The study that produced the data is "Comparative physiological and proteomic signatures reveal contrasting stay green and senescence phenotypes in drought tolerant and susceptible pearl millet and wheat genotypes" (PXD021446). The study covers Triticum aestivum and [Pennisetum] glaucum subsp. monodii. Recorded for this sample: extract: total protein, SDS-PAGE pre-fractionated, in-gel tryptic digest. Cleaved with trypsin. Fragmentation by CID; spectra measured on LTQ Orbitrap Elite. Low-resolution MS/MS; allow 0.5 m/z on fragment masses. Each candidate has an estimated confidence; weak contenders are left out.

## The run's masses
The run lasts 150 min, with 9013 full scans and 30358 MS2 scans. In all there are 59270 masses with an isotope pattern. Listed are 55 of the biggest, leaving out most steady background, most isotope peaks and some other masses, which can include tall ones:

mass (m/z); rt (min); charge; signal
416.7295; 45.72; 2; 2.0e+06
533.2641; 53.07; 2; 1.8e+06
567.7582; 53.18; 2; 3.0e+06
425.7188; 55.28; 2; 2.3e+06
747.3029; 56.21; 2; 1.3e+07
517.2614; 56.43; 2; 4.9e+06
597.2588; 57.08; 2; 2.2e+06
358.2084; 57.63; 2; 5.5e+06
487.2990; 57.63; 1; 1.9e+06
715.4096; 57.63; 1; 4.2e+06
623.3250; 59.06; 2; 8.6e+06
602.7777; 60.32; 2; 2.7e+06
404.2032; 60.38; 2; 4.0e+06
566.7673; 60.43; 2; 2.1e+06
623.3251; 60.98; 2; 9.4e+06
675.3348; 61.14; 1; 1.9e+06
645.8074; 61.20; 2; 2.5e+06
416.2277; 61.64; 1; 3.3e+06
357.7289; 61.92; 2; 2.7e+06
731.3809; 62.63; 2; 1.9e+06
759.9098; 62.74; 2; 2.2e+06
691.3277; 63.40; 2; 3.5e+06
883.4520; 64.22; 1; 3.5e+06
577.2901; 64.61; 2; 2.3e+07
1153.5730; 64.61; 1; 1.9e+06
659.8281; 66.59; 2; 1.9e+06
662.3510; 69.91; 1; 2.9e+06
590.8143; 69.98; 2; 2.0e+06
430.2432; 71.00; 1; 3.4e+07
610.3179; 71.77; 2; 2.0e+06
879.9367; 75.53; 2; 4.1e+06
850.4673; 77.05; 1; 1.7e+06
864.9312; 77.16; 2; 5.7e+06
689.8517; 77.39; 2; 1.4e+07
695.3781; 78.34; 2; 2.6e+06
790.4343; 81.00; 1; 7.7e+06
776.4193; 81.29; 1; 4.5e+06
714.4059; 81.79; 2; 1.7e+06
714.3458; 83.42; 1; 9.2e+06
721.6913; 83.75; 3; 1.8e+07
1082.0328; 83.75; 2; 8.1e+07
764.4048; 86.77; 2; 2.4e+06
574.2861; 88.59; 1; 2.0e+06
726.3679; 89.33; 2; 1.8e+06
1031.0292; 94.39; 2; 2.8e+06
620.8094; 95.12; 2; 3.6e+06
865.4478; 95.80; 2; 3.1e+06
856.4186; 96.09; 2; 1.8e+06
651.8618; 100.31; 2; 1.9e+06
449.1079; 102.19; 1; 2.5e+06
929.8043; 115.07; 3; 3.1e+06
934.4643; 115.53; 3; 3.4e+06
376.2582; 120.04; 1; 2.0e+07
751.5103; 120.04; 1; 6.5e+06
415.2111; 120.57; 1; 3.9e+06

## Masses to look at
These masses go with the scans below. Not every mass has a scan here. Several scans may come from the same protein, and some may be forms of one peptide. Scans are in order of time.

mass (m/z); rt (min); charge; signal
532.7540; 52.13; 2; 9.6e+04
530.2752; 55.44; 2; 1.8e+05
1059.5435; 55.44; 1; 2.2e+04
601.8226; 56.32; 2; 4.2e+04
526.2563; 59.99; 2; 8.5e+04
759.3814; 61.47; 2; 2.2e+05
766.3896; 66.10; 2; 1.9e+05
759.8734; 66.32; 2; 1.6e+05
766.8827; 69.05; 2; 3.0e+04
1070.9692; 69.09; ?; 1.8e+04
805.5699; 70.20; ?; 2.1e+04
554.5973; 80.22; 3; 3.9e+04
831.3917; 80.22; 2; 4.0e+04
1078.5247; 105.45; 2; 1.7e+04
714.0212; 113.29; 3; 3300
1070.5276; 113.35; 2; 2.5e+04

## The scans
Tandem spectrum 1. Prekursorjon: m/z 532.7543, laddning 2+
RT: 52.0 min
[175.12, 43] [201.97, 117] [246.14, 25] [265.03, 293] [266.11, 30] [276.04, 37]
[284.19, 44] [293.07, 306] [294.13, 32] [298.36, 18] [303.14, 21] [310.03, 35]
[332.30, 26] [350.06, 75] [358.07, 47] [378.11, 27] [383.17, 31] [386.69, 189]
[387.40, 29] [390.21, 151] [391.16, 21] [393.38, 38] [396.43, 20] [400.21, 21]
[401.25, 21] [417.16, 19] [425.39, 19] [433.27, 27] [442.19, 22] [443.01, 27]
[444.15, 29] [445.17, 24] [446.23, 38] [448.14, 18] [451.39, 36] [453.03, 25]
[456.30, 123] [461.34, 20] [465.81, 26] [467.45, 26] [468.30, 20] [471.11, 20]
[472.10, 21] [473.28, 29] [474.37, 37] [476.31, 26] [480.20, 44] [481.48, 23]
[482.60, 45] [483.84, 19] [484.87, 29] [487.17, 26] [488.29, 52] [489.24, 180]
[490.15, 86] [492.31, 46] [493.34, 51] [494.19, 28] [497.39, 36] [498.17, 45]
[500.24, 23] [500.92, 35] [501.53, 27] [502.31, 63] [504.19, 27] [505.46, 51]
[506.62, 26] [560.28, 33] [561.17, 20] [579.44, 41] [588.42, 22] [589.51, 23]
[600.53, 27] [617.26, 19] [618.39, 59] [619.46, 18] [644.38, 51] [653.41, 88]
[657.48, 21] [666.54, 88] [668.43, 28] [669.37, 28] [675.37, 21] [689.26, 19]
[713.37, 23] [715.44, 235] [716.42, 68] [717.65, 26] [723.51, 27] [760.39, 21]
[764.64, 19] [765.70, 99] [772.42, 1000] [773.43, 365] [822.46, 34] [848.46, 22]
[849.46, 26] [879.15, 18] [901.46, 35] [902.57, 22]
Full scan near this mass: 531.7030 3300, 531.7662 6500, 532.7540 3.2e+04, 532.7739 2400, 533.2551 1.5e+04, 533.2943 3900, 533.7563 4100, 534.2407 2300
Top candidate: YEGPEVNTR [99%]
Fragment annotation: 772.42 is y7, 773.43 is y7 13C, 293.07 is b2, 265.03 is a2, 715.44 is y6, 386.69 is y7++, 489.24 is y4, 390.21 is y3, 350.06 is b3, 716.42 is y6 13C, 618.39 is y5, 175.12 is y1, 901.46 is y8, 902.57 is y8 13C, 391.16 is y3 13C, 675.37 is b6, 619.46 is y5 13C

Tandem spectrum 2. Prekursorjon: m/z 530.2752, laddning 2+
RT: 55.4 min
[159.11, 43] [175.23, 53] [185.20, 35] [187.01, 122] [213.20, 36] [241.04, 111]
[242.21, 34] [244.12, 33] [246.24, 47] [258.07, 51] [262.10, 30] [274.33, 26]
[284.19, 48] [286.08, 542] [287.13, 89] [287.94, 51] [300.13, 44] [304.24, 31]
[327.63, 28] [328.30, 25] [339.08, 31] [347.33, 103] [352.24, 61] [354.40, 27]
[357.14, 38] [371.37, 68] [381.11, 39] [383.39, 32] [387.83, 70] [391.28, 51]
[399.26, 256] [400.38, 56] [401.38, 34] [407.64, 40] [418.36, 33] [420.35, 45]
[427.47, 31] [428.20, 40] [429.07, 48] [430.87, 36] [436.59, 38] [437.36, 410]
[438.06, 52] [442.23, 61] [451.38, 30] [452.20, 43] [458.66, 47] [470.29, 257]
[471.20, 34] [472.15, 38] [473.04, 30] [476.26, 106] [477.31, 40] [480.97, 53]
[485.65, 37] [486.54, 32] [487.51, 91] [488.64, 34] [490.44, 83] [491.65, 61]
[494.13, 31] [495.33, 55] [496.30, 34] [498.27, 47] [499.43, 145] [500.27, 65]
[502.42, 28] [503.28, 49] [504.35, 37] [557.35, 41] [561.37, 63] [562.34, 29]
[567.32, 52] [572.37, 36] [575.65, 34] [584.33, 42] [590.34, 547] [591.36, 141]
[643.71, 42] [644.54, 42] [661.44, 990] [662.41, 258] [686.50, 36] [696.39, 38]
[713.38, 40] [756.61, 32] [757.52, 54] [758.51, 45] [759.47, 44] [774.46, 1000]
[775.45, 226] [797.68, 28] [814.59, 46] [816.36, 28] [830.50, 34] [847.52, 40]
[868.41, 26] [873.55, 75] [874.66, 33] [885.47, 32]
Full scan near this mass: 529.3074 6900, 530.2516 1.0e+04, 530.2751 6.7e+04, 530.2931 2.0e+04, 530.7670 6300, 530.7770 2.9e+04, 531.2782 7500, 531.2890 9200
Top candidate: DAVLANETAR [99%]
Fragment annotation: 774.46 is y7, 661.44 is y6, 590.34 is y5, 286.08 is b3, 437.36 is y8++, 662.41 is y6 13C, 470.29 is b5, 399.26 is b4, 775.45 is y7 13C, 591.36 is y5 13C, 187.01 is b2, 476.26 is y4, 347.33 is y3, 873.55 is y8, 400.38 is b4 13C, 175.23 is y1, 567.32 is b6-NH3, 246.24 is y2, 159.11 is a2, 584.33 is b6, 713.38 is b7, 477.31 is y4 13C, 696.39 is b7-NH3, 471.20 is b5 13C, 874.66 is y8 13C, 885.47 is b9, 868.41 is b9-NH3

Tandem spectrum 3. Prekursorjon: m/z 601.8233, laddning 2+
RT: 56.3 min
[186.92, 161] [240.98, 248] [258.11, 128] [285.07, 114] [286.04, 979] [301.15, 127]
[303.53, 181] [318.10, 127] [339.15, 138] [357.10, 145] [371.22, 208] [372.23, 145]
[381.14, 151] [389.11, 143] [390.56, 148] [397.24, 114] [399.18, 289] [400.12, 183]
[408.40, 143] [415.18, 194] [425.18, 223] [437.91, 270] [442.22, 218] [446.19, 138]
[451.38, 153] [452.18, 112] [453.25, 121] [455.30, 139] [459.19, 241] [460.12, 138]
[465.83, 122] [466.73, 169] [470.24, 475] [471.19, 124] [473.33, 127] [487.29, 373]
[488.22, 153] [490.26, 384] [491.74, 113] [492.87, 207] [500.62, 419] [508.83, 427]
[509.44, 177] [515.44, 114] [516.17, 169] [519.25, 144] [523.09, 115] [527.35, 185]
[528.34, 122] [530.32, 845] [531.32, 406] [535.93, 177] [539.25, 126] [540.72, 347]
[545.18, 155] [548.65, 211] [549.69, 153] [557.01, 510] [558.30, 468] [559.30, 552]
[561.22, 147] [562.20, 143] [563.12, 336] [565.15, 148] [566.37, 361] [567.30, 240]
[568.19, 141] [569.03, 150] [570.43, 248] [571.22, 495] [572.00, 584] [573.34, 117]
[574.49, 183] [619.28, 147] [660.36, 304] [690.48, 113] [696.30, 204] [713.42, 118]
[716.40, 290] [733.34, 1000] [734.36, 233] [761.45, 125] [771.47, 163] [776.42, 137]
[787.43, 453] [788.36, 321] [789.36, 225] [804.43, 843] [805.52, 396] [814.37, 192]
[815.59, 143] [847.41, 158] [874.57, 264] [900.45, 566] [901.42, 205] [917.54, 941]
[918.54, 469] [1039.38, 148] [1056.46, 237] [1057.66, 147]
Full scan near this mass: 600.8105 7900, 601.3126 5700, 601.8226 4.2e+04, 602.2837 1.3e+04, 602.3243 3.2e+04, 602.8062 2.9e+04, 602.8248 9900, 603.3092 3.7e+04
Top candidate: DAVLANETAK(+43.01)K [90%]
Fragment annotation: 733.34 is y6, 286.04 is b3, 917.54 is y8, 804.43 is y7, 470.24 is b5, 918.54 is y8 13C, 508.83 is y9++, 805.52 is y7 13C, 490.26 is y4, 399.18 is b4, 459.19 is y8++, 1056.46 is b10, 734.36 is y6 13C, 371.22 is a4 or y3-H2O, 696.30 is b7-NH3, 814.37 is b8, 381.14 is b4-H2O, 1057.66 is b10 13C, 619.28 is y5, 389.11 is y3, 258.11 is a3, 301.15 is y2-NH3 or y5-H2O++, 318.10 is y2, 471.19 is b5 13C, 713.42 is b7

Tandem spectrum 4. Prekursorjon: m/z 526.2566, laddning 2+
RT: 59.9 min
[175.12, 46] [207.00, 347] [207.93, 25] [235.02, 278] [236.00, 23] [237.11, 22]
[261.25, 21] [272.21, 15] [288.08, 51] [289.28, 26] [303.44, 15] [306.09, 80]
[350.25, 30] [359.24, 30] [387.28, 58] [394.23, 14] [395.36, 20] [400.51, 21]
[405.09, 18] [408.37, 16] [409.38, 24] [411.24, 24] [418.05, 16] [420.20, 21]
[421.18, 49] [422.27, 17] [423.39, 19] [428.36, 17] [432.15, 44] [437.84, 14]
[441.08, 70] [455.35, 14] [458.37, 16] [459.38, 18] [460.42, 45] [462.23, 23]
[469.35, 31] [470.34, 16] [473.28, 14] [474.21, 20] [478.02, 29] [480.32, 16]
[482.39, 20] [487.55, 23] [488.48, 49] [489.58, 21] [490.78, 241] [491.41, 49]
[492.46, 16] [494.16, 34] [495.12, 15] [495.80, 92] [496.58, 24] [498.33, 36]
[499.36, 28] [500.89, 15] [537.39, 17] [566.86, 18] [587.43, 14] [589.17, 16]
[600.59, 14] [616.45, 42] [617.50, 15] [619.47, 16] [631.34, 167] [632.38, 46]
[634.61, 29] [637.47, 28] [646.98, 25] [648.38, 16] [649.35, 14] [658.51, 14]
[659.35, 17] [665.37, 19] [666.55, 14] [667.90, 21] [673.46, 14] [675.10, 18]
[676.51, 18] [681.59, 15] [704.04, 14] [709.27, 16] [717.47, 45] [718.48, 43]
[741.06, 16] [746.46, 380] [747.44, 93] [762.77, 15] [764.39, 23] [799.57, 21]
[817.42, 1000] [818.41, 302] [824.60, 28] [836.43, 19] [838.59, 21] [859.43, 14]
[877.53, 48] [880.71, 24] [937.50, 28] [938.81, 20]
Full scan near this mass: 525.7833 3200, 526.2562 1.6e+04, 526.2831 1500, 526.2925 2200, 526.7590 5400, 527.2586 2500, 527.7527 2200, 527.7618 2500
Top candidate: AYADDEVIR [99%]
Fragment annotation: 817.42 is y7, 746.46 is y6, 207.00 is a2, 818.41 is y7 13C, 235.02 is b2, 490.78 is y8++, 631.34 is y5, 747.44 is y6 13C, 306.09 is b3, 387.28 is y3, 421.18 is b4, 877.53 is b8, 175.12 is y1, 632.38 is y5 13C, 498.33 is y4-H2O, 764.39 is b7, 422.27 is b4 13C

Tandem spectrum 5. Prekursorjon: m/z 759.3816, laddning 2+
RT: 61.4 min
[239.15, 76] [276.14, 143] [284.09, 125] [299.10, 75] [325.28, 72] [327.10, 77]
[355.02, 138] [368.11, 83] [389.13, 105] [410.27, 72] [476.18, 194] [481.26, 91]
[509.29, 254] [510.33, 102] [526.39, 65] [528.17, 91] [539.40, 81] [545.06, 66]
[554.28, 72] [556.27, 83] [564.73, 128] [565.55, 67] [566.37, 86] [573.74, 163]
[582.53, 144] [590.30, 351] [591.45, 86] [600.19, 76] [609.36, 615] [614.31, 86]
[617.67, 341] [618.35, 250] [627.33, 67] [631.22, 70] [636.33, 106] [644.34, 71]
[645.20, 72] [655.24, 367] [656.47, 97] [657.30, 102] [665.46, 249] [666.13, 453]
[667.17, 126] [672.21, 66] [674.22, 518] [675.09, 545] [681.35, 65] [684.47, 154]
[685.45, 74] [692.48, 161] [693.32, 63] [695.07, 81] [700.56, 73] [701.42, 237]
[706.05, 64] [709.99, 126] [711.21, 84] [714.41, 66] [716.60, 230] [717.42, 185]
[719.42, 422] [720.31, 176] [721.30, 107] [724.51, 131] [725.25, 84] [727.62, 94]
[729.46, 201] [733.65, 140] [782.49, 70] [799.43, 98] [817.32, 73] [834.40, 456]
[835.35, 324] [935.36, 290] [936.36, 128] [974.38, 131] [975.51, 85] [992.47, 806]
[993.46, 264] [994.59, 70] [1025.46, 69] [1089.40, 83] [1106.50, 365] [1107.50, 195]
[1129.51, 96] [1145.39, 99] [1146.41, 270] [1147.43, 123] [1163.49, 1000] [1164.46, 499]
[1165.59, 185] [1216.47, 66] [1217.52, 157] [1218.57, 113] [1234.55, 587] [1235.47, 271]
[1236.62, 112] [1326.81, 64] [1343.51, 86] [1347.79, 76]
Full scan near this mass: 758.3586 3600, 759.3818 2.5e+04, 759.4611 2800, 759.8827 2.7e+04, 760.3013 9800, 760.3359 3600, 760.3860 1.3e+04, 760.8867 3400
Top candidate: VAIAGNGTDENSLTR [99%]
Fragment annotation: 1163.49 is y11, 992.47 is y9, 1234.55 is y12, 674.22 is y13++, 1164.46 is y11 13C, 834.40 is y7, 719.42 is y6, 1106.50 is y10, 590.30 is y5, 617.67 is y12++, 935.36 is y8, 1235.47 is y12 13C, 993.46 is y9 13C, 509.29 is b6-NH3, 1107.50 is y10 13C, 476.18 is y4, 720.31 is y6 13C, 1217.52 is y12-NH3, 684.47 is b8, 582.53 is y11++, 276.14 is y2, 936.36 is y8 13C, 709.99 is y14++, 284.09 is b3, 1218.57 is y12-NH3 13C, 389.13 is y3, 510.33 is b6-NH3 13C, 799.43 is b9, 1129.51 is b12, 1343.51 is b14, 591.45 is y5 13C, 566.37 is b7-NH3, 685.45 is b8 13C, 817.32 is y7-NH3, 782.49 is b9-NH3, 1025.46 is b11-NH3, 1216.47 is y12-H2O, 526.39 is b6

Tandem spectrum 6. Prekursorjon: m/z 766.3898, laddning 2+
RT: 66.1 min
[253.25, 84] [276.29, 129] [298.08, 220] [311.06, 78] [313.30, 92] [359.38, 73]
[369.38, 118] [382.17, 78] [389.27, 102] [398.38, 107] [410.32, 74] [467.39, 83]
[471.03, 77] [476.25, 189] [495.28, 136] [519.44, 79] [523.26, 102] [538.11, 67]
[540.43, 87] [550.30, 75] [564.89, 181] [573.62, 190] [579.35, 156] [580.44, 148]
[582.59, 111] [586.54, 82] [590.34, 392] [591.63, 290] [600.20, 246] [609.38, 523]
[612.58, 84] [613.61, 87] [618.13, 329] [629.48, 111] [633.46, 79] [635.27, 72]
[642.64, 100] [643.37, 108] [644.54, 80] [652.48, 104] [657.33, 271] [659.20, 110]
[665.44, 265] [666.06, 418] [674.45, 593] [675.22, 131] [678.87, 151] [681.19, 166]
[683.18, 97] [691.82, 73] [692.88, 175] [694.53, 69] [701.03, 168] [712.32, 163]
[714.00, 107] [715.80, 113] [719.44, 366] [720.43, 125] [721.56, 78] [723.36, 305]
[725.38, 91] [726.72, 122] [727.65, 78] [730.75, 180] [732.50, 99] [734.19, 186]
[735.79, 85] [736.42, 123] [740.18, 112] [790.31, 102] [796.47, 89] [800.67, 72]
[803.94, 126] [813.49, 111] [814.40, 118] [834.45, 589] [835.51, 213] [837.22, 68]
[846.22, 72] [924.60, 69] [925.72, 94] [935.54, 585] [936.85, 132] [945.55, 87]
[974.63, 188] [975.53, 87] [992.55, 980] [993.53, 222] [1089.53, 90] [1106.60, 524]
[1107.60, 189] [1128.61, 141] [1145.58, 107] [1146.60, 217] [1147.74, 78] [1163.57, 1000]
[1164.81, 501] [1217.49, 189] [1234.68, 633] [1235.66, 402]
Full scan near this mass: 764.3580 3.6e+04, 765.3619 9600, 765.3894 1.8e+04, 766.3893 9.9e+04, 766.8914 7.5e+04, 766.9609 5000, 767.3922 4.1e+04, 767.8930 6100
Top candidate: LAIAGNGTDENSLTR [99%]
Fragment annotation: 1163.57 is y11, 992.55 is y9, 1234.68 is y12, 674.45 is y13++, 834.45 is y7, 935.54 is y8, 1106.60 is y10, 1235.66 is y12 13C, 590.34 is y5, 719.44 is y6, 618.13 is y12++, 993.53 is y9 13C, 1146.60 is y11-NH3, 835.51 is y7 13C, 476.25 is y4, 1107.60 is y10 13C, 579.35 is b7-H2O, 276.29 is y2, 720.43 is y6 13C, 369.38 is b4, 813.49 is b9, 398.38 is a5, 1145.58 is y11-H2O, 389.27 is y3, 523.26 is b6-NH3, 1089.53 is y10-NH3, 796.47 is b9-NH3, 540.43 is b6, 1147.74 is y11-NH3 13C, 924.60 is b10-H2O

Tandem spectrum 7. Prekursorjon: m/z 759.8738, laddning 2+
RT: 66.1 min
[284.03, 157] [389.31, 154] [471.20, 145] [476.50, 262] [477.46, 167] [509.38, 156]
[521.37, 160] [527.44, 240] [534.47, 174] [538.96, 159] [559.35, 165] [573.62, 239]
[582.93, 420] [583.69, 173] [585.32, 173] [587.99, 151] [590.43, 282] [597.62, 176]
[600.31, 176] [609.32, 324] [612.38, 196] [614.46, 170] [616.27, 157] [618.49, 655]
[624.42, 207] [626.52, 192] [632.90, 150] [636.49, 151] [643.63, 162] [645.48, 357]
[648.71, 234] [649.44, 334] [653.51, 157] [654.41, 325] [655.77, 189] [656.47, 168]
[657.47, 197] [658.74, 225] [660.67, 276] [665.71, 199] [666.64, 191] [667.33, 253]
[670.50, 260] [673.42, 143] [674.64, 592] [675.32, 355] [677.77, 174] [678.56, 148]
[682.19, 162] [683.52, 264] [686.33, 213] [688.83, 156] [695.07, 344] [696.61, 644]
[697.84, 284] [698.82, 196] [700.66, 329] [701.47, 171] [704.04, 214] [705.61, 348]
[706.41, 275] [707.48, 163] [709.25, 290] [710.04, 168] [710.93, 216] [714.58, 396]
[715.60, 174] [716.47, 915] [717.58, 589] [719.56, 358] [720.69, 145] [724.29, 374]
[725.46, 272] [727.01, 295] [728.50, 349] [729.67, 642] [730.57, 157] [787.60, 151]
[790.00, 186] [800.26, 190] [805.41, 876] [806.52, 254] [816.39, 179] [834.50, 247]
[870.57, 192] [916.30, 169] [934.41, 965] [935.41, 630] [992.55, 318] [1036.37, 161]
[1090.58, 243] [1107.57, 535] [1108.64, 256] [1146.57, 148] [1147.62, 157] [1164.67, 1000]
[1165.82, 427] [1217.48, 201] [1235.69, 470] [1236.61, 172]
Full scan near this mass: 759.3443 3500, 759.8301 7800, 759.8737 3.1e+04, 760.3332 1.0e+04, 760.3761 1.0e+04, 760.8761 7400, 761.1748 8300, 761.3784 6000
Relative to scan 5, this peptide measures about 0.98 Da heavier. Shared peaks include that scan's y3, y4, y5, y6, y7, y9 and y11++.
Top candidate: VAIAGN(+0.98)GTDENSLTR [99%]
Fragment annotation: 1164.67 is y11, 618.49 is y12++, 1107.57 is y10, 1235.69 is y12, 1165.82 is y11 13C, 582.93 is y11++, 719.56 is y6, 992.55 is y9, 590.43 is y5, 476.50 is y4, 1108.64 is y10 13C, 834.50 is y7, 1090.58 is y10-NH3, 527.44 is b6, 1236.61 is y12 13C, 1147.62 is y11-NH3, 509.38 is b6-H2O, 389.31 is y3, 1146.57 is y11-H2O, 720.69 is y6 13C

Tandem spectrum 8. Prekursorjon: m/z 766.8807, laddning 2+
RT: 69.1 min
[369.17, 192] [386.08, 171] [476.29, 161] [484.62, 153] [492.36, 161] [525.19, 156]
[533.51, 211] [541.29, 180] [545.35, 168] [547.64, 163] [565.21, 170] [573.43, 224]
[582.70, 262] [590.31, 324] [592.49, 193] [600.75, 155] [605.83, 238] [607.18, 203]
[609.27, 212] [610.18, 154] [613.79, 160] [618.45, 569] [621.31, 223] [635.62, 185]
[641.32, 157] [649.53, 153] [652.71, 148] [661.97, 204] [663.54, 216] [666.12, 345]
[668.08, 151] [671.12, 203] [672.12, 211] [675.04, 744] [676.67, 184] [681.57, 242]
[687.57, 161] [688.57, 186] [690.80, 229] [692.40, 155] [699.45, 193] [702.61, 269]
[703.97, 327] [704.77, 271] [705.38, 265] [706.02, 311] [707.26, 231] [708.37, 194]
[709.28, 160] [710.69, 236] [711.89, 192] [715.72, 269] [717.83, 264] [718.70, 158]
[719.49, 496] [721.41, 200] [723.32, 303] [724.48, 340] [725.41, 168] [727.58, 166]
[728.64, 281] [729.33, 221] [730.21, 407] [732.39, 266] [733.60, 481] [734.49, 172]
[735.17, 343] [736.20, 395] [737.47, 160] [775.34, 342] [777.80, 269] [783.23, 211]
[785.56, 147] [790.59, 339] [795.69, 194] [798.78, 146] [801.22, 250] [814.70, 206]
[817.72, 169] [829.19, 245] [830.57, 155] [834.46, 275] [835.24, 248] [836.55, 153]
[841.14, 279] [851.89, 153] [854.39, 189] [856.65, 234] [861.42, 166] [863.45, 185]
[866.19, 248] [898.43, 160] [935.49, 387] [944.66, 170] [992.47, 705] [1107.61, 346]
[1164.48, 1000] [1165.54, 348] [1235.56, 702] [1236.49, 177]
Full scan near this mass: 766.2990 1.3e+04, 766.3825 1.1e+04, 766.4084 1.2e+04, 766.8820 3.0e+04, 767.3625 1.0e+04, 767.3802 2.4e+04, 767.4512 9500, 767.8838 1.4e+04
Relative to scan 6, the neutral mass is about 0.98 Da heavier. Shared peaks include that scan's y4, y5, y6, y7, y8, y9 and y12++.
Top candidate: LAIAGN(+0.98)GTDENSLTR [99%]
Fragment annotation: 1164.48 is y11, 675.04 is y13++, 992.47 is y9, 1235.56 is y12, 618.45 is y12++, 719.49 is y6, 935.49 is y8, 1165.54 is y11 13C, 1107.61 is y10, 590.31 is y5, 834.46 is y7, 699.45 is b8, 541.29 is b6, 1236.49 is y12 13C, 476.29 is y4

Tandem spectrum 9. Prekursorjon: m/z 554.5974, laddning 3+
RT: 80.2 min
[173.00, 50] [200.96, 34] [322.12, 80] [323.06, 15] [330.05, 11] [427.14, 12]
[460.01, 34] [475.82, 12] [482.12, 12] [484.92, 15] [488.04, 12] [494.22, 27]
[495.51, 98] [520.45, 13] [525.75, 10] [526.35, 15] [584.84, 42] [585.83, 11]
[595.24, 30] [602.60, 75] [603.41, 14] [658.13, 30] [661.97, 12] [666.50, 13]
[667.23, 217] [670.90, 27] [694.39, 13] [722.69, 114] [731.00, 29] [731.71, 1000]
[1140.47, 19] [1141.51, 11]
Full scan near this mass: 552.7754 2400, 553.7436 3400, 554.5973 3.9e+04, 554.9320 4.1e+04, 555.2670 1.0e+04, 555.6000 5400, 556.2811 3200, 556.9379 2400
Top candidate: SLEEDVASHVTGDFR [99%]
Fragment annotation: 731.71 is y13++, 667.23 is y12++, 722.69 is y13-NH3++ or y13-H2O++, 495.51 is y9++, 322.12 is y2, 602.60 is y11++, 173.00 is a2, 584.84 is b11++, 200.96 is b2, 460.01 is y8++, 595.24 is y5, 494.22 is y4, 670.90 is b13++

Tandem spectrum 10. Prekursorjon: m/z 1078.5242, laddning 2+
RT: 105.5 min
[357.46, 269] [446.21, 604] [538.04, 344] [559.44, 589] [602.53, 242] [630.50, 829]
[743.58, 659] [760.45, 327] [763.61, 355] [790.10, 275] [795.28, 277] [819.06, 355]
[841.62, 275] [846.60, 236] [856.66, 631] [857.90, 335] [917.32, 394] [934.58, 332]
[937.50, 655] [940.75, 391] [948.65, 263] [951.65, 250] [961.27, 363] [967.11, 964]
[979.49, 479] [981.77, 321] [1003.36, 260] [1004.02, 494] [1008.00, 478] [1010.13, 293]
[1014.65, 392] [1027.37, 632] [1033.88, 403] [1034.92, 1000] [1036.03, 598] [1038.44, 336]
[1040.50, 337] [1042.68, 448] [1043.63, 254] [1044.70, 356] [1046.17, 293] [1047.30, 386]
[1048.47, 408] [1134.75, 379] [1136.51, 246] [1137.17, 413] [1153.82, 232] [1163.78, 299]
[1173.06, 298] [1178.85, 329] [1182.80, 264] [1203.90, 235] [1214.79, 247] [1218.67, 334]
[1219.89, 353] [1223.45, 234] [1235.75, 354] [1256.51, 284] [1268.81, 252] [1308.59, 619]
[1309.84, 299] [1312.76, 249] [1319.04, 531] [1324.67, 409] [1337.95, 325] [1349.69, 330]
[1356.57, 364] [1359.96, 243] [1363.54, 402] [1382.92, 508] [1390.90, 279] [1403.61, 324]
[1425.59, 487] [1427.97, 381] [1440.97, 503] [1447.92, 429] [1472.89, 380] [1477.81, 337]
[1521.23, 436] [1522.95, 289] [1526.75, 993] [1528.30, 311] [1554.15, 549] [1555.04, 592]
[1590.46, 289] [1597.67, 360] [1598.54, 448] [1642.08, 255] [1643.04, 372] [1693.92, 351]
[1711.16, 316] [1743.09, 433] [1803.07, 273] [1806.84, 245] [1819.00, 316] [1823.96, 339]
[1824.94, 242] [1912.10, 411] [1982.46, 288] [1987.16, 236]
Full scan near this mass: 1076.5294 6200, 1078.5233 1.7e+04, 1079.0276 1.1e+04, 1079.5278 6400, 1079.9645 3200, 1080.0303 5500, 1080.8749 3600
Top candidate: AVAGDTSGDYESM(+15.99)LLALLGKE [99%]
Fragment annotation: 1526.75 is b15, 630.50 is y6, 743.58 is y7, 937.50 is b10, 856.66 is y8, 1555.04 is y14, 559.44 is y5, 1382.92 is y12, 1743.09 is y16, 1219.89 is y11, 1823.96 is b18, 1642.08 is y15, 602.53 is b7, 1824.94 is b18 13C

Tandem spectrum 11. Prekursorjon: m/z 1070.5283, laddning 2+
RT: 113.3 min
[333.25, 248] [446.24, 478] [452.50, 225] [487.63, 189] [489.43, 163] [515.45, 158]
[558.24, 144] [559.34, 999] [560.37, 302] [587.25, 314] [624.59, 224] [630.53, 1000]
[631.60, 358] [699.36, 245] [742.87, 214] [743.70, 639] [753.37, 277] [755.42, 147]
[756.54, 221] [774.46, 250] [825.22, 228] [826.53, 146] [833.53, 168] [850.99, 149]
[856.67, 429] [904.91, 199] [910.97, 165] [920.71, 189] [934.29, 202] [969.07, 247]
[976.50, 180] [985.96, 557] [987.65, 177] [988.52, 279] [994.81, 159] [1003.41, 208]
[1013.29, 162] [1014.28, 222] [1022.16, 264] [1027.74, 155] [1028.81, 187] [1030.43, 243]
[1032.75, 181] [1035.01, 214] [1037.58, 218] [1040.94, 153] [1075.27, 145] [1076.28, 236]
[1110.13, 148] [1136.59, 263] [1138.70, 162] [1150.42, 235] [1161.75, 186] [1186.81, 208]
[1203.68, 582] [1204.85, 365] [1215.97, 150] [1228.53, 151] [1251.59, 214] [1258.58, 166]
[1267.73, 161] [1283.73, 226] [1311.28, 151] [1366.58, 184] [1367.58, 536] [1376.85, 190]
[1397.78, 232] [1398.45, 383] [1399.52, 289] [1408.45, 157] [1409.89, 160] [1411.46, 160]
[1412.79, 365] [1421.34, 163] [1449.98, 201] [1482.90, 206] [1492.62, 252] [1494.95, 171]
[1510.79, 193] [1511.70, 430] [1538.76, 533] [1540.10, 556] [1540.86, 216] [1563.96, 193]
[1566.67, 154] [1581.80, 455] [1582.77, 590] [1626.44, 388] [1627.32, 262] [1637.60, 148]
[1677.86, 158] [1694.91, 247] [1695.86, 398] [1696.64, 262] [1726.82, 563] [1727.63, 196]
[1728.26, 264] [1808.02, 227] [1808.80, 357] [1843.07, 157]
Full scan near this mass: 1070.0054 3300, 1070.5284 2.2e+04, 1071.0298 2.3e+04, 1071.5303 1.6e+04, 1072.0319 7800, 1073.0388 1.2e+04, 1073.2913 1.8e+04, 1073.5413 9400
Compared with scan 10, this peptide measures about 15.99 Da lighter. Shared peaks include scan 10's y5, y6 and y8. Shifted by that mass: that scan's b15 to 1510.79, b18 to 1808.02, y11 to 1203.68, y14 to 1538.76, y16 to 1726.82.
Top candidate: AVAGDTSGDYESMLLALLGKE [99%]
Fragment annotation: 630.53 is y6, 559.34 is y5, 1203.68 is y11, 1726.82 is y16, 985.96 is y19++, 1538.76 is y14, 446.24 is y4, 1581.80 is b16, 856.67 is y8, 1204.85 is y11 13C, 631.60 is y6 13C, 560.37 is y5 13C, 1492.62 is b15-H2O, 774.46 is b9, 333.25 is y3, 1694.91 is b17, 1808.02 is b18, 1035.01 is y20++, 1727.63 is y16 13C, 1510.79 is b15, 987.65 is y9

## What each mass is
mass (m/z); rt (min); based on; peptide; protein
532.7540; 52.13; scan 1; YEGPEVNTR; Annexin (A0A3B6RFJ8)
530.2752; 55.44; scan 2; DAVLANETAR; Annexin (A0A3B6RFJ8)
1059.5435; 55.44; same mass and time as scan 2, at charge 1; DAVLANETAR; Annexin (A0A3B6RFJ8)
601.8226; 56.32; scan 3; DAVLANETAK(+43.01)K; a variant or close relative of Annexin (A0A3B6RFJ8)
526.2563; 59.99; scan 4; AYADDEVIR; Annexin (A0A3B6RFJ8)
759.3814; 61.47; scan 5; VAIAGNGTDENSLTR; Annexin (A0A3B6RFJ8)
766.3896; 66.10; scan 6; LAIAGNGTDENSLTR; a variant or close relative of Annexin (A0A3B6RFJ8)
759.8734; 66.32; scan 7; VAIAGN(+0.98)GTDENSLTR; Annexin (A0A3B6RFJ8)
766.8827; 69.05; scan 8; LAIAGN(+0.98)GTDENSLTR; a variant or close relative of Annexin (A0A3B6RFJ8)
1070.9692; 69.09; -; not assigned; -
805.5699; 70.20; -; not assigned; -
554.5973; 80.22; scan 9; SLEEDVASHVTGDFR; Annexin (A0A3B6RFJ8)
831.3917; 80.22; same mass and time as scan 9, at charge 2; SLEEDVASHVTGDFR; Annexin (A0A3B6RFJ8)
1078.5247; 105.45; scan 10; AVAGDTSGDYESM(+15.99)LLALLGKE; Annexin (A0A3B6RFJ8)
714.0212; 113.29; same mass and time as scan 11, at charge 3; AVAGDTSGDYESMLLALLGKE; Annexin (A0A3B6RFJ8)
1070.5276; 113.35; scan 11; AVAGDTSGDYESMLLALLGKE; Annexin (A0A3B6RFJ8)

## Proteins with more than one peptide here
- Scans 1, 2, 3, 4, 5, 6, 7, 8, 9, 10 and 11: 8 peptides of Annexin (LOC123150077, A0A3B6RFJ8, Triticum aestivum) or of its close relatives.